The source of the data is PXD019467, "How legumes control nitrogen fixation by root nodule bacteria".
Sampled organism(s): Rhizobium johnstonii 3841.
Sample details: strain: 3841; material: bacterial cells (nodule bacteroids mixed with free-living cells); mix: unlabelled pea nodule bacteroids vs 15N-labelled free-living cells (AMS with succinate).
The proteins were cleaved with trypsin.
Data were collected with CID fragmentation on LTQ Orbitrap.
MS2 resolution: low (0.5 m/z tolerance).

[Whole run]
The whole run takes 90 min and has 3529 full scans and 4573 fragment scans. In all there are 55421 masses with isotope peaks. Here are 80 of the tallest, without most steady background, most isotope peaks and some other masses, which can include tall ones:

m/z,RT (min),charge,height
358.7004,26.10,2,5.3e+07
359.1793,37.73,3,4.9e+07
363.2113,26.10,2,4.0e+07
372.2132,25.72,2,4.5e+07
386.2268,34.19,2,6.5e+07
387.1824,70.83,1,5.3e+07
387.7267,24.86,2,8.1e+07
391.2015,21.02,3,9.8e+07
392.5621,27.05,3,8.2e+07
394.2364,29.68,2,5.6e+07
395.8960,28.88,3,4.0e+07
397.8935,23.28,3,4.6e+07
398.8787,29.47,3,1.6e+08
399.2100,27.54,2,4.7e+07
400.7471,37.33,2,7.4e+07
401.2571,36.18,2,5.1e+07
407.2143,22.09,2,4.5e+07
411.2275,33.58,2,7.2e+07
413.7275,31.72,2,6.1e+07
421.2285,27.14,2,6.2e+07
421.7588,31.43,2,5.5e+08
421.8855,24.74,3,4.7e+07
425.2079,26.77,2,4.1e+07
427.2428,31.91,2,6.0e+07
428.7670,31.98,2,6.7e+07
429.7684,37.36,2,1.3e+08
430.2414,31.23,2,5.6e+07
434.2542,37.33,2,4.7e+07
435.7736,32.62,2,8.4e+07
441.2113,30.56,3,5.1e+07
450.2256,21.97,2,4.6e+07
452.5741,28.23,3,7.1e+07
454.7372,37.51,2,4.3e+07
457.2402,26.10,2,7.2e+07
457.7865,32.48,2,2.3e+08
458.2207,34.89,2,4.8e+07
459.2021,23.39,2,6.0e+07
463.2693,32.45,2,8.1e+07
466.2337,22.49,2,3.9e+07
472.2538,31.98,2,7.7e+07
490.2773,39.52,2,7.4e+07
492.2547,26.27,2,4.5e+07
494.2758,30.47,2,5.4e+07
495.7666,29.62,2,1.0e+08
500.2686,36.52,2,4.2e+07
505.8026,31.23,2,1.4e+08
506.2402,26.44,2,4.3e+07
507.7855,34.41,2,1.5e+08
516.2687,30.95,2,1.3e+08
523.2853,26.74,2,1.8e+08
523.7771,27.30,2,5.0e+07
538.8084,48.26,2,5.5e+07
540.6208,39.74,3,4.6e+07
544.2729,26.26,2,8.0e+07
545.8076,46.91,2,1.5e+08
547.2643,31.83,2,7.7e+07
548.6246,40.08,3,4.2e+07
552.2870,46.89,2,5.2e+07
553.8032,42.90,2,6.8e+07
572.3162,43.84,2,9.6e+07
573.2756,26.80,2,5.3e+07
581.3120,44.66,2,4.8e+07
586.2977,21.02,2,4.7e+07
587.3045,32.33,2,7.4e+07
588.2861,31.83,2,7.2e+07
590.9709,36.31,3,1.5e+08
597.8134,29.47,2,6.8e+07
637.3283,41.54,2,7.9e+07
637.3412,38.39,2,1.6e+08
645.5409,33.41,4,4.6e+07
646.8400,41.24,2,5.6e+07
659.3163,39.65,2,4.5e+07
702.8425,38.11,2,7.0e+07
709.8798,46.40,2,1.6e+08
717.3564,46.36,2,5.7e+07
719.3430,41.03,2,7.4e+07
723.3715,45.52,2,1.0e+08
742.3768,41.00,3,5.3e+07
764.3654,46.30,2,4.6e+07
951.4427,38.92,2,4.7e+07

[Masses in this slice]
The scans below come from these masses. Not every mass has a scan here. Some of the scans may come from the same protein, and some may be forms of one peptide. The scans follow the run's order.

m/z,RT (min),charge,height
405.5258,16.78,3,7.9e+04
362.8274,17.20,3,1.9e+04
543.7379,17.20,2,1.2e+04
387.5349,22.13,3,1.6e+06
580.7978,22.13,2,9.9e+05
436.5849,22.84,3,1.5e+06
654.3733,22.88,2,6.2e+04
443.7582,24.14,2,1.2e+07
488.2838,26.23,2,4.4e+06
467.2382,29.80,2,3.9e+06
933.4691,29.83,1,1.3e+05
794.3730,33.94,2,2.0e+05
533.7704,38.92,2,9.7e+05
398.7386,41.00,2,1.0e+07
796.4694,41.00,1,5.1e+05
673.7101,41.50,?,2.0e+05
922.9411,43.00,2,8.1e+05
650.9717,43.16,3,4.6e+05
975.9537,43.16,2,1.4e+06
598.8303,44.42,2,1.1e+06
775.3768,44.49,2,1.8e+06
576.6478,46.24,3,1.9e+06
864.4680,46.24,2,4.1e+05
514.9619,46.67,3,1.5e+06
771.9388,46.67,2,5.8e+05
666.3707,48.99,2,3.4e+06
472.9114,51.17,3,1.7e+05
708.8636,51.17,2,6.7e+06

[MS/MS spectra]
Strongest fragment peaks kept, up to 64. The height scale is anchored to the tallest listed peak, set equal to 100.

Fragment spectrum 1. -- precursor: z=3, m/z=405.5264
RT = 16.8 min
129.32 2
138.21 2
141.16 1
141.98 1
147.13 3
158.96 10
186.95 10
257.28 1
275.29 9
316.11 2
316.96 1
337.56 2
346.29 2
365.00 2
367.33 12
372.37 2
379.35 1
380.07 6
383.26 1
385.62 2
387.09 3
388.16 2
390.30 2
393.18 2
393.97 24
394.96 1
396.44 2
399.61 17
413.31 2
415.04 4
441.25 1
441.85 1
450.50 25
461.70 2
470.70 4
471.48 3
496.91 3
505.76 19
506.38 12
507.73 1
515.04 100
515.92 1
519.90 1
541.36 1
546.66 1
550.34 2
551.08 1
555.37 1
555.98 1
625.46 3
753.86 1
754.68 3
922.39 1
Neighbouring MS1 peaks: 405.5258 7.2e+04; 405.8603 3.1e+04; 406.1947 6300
Sequences that fit:
1. DAEAHATEDKK	0.99
Source protein: Chaperone protein DnaK (dnaK, Q1MN11)
Peaks accounted for:
ion	m/z
y2²⁺	138.21
y1	147.13
a2 or b3²⁺	158.96
b2	186.95
y2	275.29
y10³⁺	367.33
b4	387.09
prec-H2O³⁺	399.61
b8²⁺	413.31
y7²⁺	415.04
y8²⁺	450.50
b9²⁺	470.70
y9-H2O²⁺	505.76
y9²⁺	515.04
y10²⁺	550.34

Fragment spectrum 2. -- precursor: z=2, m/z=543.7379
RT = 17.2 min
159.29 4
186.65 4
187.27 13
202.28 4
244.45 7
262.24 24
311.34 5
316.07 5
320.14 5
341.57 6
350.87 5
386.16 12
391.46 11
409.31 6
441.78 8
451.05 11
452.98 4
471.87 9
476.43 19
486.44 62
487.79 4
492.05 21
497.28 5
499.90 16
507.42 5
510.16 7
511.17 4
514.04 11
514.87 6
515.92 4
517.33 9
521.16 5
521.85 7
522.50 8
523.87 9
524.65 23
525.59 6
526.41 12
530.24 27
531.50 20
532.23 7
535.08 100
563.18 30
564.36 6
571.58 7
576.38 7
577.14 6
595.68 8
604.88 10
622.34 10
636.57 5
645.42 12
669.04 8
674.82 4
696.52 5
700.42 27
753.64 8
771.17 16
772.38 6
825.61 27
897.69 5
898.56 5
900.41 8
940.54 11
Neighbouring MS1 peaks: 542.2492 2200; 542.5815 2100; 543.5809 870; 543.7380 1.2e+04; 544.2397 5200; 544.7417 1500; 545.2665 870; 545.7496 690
Relative to scan 1, the neutral mass is about 128.10 Da lighter. The peaks in common include scan 1's b2. Shifted by that mass, divided by the ion's charge: that scan's y7²⁺ to 350.87 (y6²⁺ here), y9²⁺ to 451.05 (y8²⁺ here), y10²⁺ to 486.44 (y9²⁺ here).
Sequences that fit:
1. DAEAHATEDK	0.99
Source protein: Chaperone protein DnaK (dnaK, Q1MN11)
Peaks accounted for:
ion	m/z
a2	159.29
b2	187.27
y2	262.24
b3	316.07
y6²⁺	350.87
y3	391.46
y8²⁺	451.05
y9²⁺	486.44
prec-H2O²⁺	535.08
y5	563.18
y5 iso1	564.36
b7	696.52
y6	700.42
b8	825.61
y8	900.41
b9	940.54

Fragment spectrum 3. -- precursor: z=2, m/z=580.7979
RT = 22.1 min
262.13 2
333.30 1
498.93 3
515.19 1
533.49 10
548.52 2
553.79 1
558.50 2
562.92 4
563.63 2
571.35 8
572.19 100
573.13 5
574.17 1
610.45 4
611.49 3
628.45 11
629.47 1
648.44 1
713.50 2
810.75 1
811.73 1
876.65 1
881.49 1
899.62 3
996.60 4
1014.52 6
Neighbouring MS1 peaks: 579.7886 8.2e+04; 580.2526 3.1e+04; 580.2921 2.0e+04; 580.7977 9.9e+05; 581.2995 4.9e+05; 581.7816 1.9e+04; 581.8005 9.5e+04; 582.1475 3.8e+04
Sequences that fit:
1. QREVDSLADK	0.99
Source protein: Universal stress protein (pRL90047, Q1M8K9)
Peaks accounted for:
ion	m/z
y3	333.30
y5	533.49
prec-H2O²⁺	572.19
b5-H2O	610.45
b5	628.45
b5 iso1	629.47
b8	899.62
b9-H2O	996.60

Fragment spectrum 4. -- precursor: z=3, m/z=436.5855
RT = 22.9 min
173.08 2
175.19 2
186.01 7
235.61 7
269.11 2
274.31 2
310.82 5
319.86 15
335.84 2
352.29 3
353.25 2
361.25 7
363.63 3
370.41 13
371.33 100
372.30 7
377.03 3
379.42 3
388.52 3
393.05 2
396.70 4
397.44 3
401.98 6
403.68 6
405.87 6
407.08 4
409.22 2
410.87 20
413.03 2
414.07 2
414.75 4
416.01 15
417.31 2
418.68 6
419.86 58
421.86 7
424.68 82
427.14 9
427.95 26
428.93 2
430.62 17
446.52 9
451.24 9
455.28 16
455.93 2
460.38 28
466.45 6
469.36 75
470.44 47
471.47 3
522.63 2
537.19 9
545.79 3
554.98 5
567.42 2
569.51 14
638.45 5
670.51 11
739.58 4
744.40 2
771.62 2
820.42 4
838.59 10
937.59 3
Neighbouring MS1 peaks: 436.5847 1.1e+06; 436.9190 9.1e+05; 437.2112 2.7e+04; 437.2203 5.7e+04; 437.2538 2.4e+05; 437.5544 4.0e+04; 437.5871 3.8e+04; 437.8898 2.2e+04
Sequences that fit:
1. AKEHATTVVPVR	0.99
Source protein: Nitrogenase protein alpha chain (nifD, Q1M7Z3)
Peaks accounted for:
ion	m/z
y1	175.19
y2	274.31
b6²⁺	319.86
y6²⁺	335.84
b7²⁺	370.41
y3	371.33
y3 iso1	372.30
b8-H2O²⁺	410.87
b8²⁺	419.86
y8²⁺	421.86
prec-H2O³⁺	430.62
b9-H2O²⁺	460.38
b4	466.45
b9²⁺	469.36
y4	470.44
y4 iso1	471.47
y10²⁺	554.98
y5	569.51
b6	638.45
y6	670.51
b7	739.58
y7	771.62
b8	838.59
b9	937.59

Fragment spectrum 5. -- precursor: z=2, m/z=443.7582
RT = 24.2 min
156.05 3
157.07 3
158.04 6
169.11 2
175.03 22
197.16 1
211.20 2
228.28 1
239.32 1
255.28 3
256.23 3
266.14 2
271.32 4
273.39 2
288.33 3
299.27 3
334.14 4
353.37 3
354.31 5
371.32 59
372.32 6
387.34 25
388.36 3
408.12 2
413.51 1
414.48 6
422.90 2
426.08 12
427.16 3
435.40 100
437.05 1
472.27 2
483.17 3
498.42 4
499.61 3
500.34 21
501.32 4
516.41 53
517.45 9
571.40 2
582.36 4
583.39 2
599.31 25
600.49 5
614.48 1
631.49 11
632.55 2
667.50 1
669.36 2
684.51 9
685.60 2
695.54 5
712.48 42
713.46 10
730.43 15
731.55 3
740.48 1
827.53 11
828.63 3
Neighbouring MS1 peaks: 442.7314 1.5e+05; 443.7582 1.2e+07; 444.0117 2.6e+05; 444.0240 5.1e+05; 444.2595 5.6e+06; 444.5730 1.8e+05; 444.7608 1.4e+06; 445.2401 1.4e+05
Sequences that fit:
1. RVDEVLR	0.99
Source protein: Universal stress protein (pRL90047, Q1M8K9)
Peaks accounted for:
ion	m/z
y1	175.03
b2	256.23
y2-NH3	271.32
y2	288.33
b3-H2O	353.37
b3-NH3	354.31
b3	371.32
b3 iso1	372.32
y3	387.34
y3 iso1	388.36
y4-H2O	498.42
b4	500.34
b4 iso1	501.32
y4	516.41
y4 iso1	517.45
b5-NH3	582.36
b5-NH3 iso1	583.39
b5	599.31
b5 iso1	600.49
y5	631.49
y5 iso1	632.55
a6	684.51
b6-NH3	695.54
b6	712.48
y6	730.43
y6 iso1	731.55

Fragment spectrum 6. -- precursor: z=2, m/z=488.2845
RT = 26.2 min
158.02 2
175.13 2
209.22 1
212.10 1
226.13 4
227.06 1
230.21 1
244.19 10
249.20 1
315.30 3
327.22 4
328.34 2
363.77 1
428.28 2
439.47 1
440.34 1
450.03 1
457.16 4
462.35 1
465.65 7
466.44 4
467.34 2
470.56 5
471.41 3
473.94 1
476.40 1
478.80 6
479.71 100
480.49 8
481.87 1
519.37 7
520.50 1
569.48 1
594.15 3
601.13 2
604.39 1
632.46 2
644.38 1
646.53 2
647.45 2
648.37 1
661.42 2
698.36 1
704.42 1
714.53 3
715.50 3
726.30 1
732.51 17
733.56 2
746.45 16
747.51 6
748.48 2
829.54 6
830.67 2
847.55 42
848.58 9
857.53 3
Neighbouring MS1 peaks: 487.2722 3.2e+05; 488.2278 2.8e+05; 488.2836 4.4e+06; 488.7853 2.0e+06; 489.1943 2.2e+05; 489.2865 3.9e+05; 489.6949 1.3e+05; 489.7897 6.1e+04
Sequences that fit:
1. KTNIGFAPK	0.99
Source protein: Universal stress protein (pRL90047, Q1M8K9)
Peaks accounted for:
ion	m/z
y2	244.19
y3	315.30
b3-NH3	327.22
prec-H2O²⁺	479.71
y5	519.37
y5 iso1	520.50
y6	632.46
b6	661.42
b7-H2O	714.53
b7-NH3	715.50
b7	732.51
b7 iso1	733.56
y7	746.45
y7 iso1	747.51
y8	847.55
y8 iso1	848.58

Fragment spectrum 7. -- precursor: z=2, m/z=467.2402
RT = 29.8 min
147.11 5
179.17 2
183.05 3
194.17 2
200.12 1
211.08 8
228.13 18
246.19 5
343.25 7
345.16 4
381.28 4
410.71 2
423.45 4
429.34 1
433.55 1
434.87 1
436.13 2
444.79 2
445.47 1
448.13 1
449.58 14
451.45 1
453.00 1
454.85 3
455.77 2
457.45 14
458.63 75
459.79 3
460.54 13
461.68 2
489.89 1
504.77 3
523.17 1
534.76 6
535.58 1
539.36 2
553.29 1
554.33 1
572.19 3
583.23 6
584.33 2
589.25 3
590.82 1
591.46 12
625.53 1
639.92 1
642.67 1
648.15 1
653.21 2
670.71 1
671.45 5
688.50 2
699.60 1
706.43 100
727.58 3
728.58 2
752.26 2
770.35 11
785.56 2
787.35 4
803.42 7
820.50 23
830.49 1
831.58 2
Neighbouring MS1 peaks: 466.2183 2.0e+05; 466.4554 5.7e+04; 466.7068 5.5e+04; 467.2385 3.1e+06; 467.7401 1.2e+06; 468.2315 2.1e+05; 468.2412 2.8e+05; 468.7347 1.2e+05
Sequences that fit:
1. LNDMDVVK	0.99
Source protein: 2,3,4,5-tetrahydropyridine-2,6-dicarboxylate N-succinyltransferase (dapD, Q1MM74)
Peaks accounted for:
ion	m/z
y1	147.11
b2-NH3	211.08
b2	228.13
y2	246.19
b3	343.25
y3	345.16
prec-H2O²⁺	458.63
y4	460.54
y4 iso1	461.68
b5-NH3	572.19
b5	589.25
y5	591.46
y6	706.43
b7-NH3	770.35
b7	787.35
y7-NH3	803.42
y7	820.50

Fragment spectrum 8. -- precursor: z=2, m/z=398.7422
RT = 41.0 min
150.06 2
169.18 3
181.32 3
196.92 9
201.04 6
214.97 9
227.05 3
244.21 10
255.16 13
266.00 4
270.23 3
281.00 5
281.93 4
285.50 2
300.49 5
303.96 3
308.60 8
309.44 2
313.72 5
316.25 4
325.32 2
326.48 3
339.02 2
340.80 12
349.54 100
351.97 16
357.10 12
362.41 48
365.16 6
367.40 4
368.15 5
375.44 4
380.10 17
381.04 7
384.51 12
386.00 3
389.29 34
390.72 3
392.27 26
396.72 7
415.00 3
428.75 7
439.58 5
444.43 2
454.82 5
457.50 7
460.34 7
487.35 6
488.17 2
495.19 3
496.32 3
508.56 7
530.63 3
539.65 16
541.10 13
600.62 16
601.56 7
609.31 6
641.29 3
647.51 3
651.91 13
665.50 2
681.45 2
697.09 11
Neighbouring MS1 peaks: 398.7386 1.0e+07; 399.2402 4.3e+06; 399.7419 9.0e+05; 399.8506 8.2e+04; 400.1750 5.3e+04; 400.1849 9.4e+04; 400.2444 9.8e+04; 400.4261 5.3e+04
Sequences that fit:
1. VPLFLAH	0.95
Source protein: Universal stress protein (pRL90047, Q1M8K9)
Peaks accounted for:
ion	m/z
a2	169.18
b2	196.92
y2	227.05
y4²⁺	244.21
y6²⁺	349.54
prec-H2O²⁺	389.29
y4	487.35
y4 iso1	488.17
b6	641.29

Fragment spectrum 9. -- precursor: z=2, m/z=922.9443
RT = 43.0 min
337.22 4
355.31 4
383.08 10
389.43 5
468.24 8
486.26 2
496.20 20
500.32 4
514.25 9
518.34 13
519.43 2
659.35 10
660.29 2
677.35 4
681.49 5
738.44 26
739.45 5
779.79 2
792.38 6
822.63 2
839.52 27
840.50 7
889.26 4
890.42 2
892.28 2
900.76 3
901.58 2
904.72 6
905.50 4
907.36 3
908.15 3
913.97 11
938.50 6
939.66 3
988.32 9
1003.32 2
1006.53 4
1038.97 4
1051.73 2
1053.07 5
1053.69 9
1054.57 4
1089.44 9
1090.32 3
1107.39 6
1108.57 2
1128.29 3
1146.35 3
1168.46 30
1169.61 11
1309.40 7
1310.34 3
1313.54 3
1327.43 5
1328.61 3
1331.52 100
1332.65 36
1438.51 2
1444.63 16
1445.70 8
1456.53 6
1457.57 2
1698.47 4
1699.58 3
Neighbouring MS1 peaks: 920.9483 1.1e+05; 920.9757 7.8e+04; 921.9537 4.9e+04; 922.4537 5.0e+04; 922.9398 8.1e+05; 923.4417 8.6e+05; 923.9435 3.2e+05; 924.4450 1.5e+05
Sequences that fit:
1. EGTLIYDDVTGYELEK	0.99
Source protein: Nitrogenase protein alpha chain (nifD, Q1M7Z3)
Peaks accounted for:
ion	m/z
b4-H2O	383.08
a5	486.26
b5-H2O	496.20
y4-H2O	500.32
b5	514.25
y4	518.34
y4 iso1	519.43
b6-H2O	659.35
b6-H2O iso1	660.29
b6	677.35
y5	681.49
y6	738.44
y6 iso1	739.45
b7	792.38
y7	839.52
y7 iso1	840.50
b8-H2O	889.26
b8-H2O iso1	890.42
b8	907.36
prec-H2O²⁺	913.97
y8	938.50
y8 iso1	939.66
b9-H2O	988.32
b9	1006.53
y9	1053.69
y9 iso1	1054.57
b10-H2O	1089.44
b10-H2O iso1	1090.32
b10	1107.39
b10 iso1	1108.57
y10	1168.46
y10 iso1	1169.61
y11-H2O	1313.54
b12	1327.43
b12 iso1	1328.61
y11	1331.52
y11 iso1	1332.65
b13-H2O	1438.51
y12	1444.63
y12 iso1	1445.70
b13	1456.53
b13 iso1	1457.57

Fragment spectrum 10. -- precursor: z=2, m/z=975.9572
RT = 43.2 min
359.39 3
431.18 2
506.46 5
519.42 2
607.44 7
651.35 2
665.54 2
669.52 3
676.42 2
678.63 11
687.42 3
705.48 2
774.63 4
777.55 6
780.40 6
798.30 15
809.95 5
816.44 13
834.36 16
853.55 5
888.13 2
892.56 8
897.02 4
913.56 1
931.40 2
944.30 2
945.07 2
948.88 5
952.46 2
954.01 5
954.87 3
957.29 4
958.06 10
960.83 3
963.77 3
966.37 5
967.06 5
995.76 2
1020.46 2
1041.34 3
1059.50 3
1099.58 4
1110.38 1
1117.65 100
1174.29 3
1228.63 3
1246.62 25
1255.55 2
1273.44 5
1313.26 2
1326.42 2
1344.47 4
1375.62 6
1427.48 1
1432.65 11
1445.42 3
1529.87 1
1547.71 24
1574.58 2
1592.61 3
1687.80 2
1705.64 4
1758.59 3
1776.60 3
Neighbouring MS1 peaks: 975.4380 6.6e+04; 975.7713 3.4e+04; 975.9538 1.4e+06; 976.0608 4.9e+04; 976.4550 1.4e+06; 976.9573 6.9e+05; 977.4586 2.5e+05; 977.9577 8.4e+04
Sequences that fit:
1. ASSSAN(+0.98)GEEPGADVATFLAR	0.99
Source protein: Universal stress protein (pRL90047, Q1M8K9)
Peaks accounted for:
ion	m/z
y3	359.39
y4	506.46
b6	519.42
y5	607.44
y6	678.63
b8-H2O	687.42
b8	705.48
y15²⁺	774.63
y7	777.55
y16²⁺	809.95
b9-H2O	816.44
b9	834.36
y17²⁺	853.55
y8	892.56
y18²⁺	897.02
b10	931.40
y9	963.77
prec-H2O²⁺	967.06
y10	1020.46
b12-H2O	1041.34
b12	1059.50
y11-H2O	1099.58
y11	1117.65
y12-H2O	1228.63
y12	1246.62
b14-H2O	1255.55
b14	1273.44
b15	1344.47
y13	1375.62
y14	1432.65
y15-H2O	1529.87
y15	1547.71
b17-H2O	1574.58
b17	1592.61

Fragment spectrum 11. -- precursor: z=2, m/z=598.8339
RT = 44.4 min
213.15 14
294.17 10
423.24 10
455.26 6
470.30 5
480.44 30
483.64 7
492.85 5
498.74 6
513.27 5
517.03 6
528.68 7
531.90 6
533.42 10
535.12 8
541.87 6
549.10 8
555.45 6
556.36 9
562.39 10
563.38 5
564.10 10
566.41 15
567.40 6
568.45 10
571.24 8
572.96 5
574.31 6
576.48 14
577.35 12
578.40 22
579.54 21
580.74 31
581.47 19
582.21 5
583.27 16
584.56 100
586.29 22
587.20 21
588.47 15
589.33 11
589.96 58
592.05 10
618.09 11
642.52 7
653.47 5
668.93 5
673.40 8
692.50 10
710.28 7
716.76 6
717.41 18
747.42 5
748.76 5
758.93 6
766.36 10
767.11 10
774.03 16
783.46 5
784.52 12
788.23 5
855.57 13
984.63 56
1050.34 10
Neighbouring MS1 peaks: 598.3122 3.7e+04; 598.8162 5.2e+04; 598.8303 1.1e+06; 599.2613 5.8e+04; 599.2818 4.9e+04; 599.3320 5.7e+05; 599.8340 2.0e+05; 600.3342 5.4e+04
Sequences that fit:
1. LVEYLVGEFK	0.99
Source protein: Chaperone protein DnaK (dnaK, Q1MN11)
Peaks accounted for:
ion	m/z
b2	213.15
y2	294.17
y3	423.24
y4	480.44
y8²⁺	492.85
y5-NH3	562.39
prec-H2O²⁺	589.96
y6	692.50
b6	717.41
y7	855.57
y8	984.63

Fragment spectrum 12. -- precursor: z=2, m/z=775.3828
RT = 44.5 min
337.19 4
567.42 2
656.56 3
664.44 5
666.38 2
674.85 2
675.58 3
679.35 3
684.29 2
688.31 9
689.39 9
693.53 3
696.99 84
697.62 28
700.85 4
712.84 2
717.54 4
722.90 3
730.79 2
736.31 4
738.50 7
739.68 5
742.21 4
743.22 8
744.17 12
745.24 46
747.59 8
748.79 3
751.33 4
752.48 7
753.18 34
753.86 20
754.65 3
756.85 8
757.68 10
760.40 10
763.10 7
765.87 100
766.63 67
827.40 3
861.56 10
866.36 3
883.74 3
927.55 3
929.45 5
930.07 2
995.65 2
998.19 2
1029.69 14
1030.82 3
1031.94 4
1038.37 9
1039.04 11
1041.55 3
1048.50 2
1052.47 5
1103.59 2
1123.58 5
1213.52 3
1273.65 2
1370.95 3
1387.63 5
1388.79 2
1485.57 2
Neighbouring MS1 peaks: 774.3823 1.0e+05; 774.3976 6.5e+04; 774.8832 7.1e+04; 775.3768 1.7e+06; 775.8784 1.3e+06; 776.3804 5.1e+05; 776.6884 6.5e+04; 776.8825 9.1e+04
Sequences that fit:
1. SILLAWDSSDEASR	0.90
Source protein: Universal stress protein (pRL90047, Q1M8K9)
Peaks accounted for:
ion	m/z
a6	656.56
y6	664.44
b6-H2O	666.38
b6	684.29
y7	751.33
y8	866.36
y9	1052.47
y10	1123.58

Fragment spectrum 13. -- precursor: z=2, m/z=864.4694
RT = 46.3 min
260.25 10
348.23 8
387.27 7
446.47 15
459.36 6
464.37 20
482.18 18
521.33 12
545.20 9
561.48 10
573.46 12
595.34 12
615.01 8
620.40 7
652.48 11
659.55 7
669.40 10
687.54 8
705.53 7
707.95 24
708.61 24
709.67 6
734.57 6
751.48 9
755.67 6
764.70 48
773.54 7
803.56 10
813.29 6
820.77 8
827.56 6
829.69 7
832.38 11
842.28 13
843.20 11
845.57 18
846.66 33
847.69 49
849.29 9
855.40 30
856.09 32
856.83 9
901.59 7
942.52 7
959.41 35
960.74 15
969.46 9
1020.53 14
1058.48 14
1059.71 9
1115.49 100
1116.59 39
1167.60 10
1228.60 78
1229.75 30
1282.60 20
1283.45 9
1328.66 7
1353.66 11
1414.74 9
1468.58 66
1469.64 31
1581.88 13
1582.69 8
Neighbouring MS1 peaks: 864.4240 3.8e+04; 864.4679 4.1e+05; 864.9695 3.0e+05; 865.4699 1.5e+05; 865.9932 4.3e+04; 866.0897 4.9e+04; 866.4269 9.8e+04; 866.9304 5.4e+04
Sequences that fit:
1. TVLSVLGVNHFDADLK	0.99
Source protein: Universal stress protein (pRL90047, Q1M8K9)
Peaks accounted for:
ion	m/z
y2	260.25
y4	446.47
b5-H2O	482.18
y5	561.48
b6-H2O	595.34
y11²⁺	615.01
b7-H2O	652.48
y13²⁺	707.95
b8-H2O	751.48
y14²⁺	764.70
y7-H2O	827.56
y7	845.57
prec-H2O²⁺	855.40
y8-NH3	942.52
y8	959.41
b10	1020.53
y9	1058.48
y10	1115.49
y10 iso1	1116.59
b11	1167.60
y11	1228.60
y11 iso1	1229.75
b12	1282.60
b12 iso1	1283.45
b13	1353.66
y13	1414.74
b14	1468.58
b14 iso1	1469.64
b15	1581.88
b15 iso1	1582.69

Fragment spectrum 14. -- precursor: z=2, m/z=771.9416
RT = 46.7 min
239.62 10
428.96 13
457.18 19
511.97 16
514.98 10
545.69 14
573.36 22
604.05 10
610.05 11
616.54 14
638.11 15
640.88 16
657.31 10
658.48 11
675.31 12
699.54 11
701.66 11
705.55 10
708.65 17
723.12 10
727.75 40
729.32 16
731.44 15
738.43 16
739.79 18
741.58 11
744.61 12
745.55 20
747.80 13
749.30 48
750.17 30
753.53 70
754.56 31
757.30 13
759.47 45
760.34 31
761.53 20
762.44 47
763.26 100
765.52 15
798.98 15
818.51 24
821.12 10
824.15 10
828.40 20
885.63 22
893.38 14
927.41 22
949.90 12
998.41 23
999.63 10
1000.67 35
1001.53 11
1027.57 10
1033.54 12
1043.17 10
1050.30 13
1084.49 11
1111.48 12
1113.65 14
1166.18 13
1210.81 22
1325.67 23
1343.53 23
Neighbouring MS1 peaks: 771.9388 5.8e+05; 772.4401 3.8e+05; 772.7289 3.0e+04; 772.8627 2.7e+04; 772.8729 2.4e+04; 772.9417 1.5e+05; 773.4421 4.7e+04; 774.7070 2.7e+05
Sequences that fit:
1. AKTELDAVVALVDAK	0.99
Source protein: Cobalamin synthesis protein (RL4148, Q1MBP6)
Peaks accounted for:
ion	m/z
y6	616.54
b6	658.48
b7	729.32
prec-H2O²⁺	763.26
b8	828.40
y9	885.63
b9	927.41
b10	998.41
y10	1000.67
y10 iso1	1001.53
b11	1111.48
y11	1113.65
b12	1210.81
b13	1325.67
y13	1343.53

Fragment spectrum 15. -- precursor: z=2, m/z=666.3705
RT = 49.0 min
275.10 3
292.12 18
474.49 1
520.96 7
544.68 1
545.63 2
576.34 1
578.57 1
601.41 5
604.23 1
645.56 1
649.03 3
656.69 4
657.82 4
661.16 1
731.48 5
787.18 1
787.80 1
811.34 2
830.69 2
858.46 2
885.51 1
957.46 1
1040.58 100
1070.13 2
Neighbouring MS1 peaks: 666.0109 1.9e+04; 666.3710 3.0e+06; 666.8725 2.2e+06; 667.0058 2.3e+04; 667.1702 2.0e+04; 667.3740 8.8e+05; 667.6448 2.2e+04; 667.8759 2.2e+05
Sequences that fit:
1. YQPLVWAVIDK	0.99
Source protein: Nitrogenase protein alpha chain (nifD, Q1M7Z3)
Peaks accounted for:
ion	m/z
b2-NH3	275.10
b2	292.12
y9²⁺	520.96
b5	601.41
y6	731.48
b7	858.46
y9	1040.58

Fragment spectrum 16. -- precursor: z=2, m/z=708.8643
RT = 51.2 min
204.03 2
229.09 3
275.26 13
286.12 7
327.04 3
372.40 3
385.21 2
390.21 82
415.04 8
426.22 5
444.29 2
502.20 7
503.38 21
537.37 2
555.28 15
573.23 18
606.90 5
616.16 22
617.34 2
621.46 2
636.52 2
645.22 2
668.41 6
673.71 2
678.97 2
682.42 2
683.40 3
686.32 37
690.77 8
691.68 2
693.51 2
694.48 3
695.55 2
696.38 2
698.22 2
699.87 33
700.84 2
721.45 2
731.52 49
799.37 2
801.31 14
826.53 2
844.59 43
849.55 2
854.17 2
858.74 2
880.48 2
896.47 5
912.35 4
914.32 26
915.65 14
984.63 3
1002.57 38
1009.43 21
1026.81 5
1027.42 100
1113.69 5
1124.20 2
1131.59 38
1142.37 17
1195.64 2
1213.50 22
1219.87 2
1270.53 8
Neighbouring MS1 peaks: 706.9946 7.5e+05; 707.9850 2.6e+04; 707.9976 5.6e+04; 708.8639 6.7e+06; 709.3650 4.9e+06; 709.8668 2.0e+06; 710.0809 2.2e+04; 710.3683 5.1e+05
Sequences that fit:
1. DAVESALDLLDAGK	0.99
Source protein: 2,3,4,5-tetrahydropyridine-2,6-dicarboxylate N-succinyltransferase (dapD, Q1MM74)
Peaks accounted for:
ion	m/z
y2	204.03
y3	275.26
b3	286.12
y4	390.21
b4	415.04
b5	502.20
y5	503.38
b6-H2O	555.28
b6	573.23
y12-H2O²⁺	606.90
y6 or y12²⁺	616.16
b7-H2O	668.41
b7	686.32
prec-H2O²⁺	699.87
y7	731.52
b8	801.31
y8	844.59
b9-H2O	896.47
b9	914.32
y9	915.65
y10-H2O	984.63
y10	1002.57
b10-H2O	1009.43
b10	1027.42
y11-H2O	1113.69
y11	1131.59
b11	1142.37
b12-H2O	1195.64
b12	1213.50
b13	1270.53

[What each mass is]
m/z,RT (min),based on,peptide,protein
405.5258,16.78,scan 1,DAEAHATEDKK,dnaK
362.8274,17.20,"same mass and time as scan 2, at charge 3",DAEAHATEDK,dnaK
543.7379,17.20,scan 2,DAEAHATEDK,dnaK
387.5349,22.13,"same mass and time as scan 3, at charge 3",QREVDSLADK,Universal stress protein (Q1M8K9)
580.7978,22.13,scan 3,QREVDSLADK,Universal stress protein (Q1M8K9)
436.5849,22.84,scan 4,AKEHATTVVPVR,nifD
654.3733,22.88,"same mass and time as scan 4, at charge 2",AKEHATTVVPVR,nifD
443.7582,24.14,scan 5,RVDEVLR,Universal stress protein (Q1M8K9)
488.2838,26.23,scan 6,KTNIGFAPK,Universal stress protein (Q1M8K9)
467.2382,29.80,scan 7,LNDMDVVK,dapD
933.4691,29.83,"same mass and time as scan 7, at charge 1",LNDMDVVK,dapD
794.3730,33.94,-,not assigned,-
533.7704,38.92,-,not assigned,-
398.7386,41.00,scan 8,VPLFLAH,Universal stress protein (Q1M8K9)
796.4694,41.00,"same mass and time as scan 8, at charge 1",VPLFLAH,Universal stress protein (Q1M8K9)
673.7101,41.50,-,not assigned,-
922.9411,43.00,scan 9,EGTLIYDDVTGYELEK,nifD
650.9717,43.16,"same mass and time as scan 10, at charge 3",ASSSAN(+0.98)GEEPGADVATFLAR,Universal stress protein (Q1M8K9)
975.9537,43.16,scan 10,ASSSAN(+0.98)GEEPGADVATFLAR,Universal stress protein (Q1M8K9)
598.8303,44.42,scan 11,LVEYLVGEFK,dnaK
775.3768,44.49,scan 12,SILLAWDSSDEASR,Universal stress protein (Q1M8K9)
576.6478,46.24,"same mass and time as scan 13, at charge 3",TVLSVLGVNHFDADLK,Universal stress protein (Q1M8K9)
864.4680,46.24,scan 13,TVLSVLGVNHFDADLK,Universal stress protein (Q1M8K9)
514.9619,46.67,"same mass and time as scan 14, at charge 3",AKTELDAVVALVDAK,Cobalamin synthesis protein (Q1MBP6)
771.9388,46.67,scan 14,AKTELDAVVALVDAK,Cobalamin synthesis protein (Q1MBP6)
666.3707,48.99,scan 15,YQPLVWAVIDK,nifD
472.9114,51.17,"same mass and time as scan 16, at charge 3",DAVESALDLLDAGK,dapD
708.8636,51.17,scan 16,DAVESALDLLDAGK,dapD

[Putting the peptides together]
- Scans 1, 2 and 11: 3 peptides of Chaperone protein DnaK (dnaK, Q1MN11). These scans cover residues 231-240 and 513-523 of its 638 residues.
- Scans 3, 5, 6, 8, 10, 12 and 13: 7 peptides of Universal stress protein (pRL90047, Q1M8K9). These scans cover residues 5-20, 61-70, 145-167, 191-210, 226-232 and 271-277 of its 277 residues.
- Scans 4, 9 and 15: 3 peptides of Nitrogenase protein alpha chain (nifD, Q1M7Z3). These scans cover residues 181-192, 339-349 and 404-419 of its 501 residues.
- Scans 7 and 16: 2 peptides of 2,3,4,5-tetrahydropyridine-2,6-dicarboxylate N-succinyltransferase (dapD, Q1MM74). These scans cover residues 33-46 and 74-81 of its 286 residues.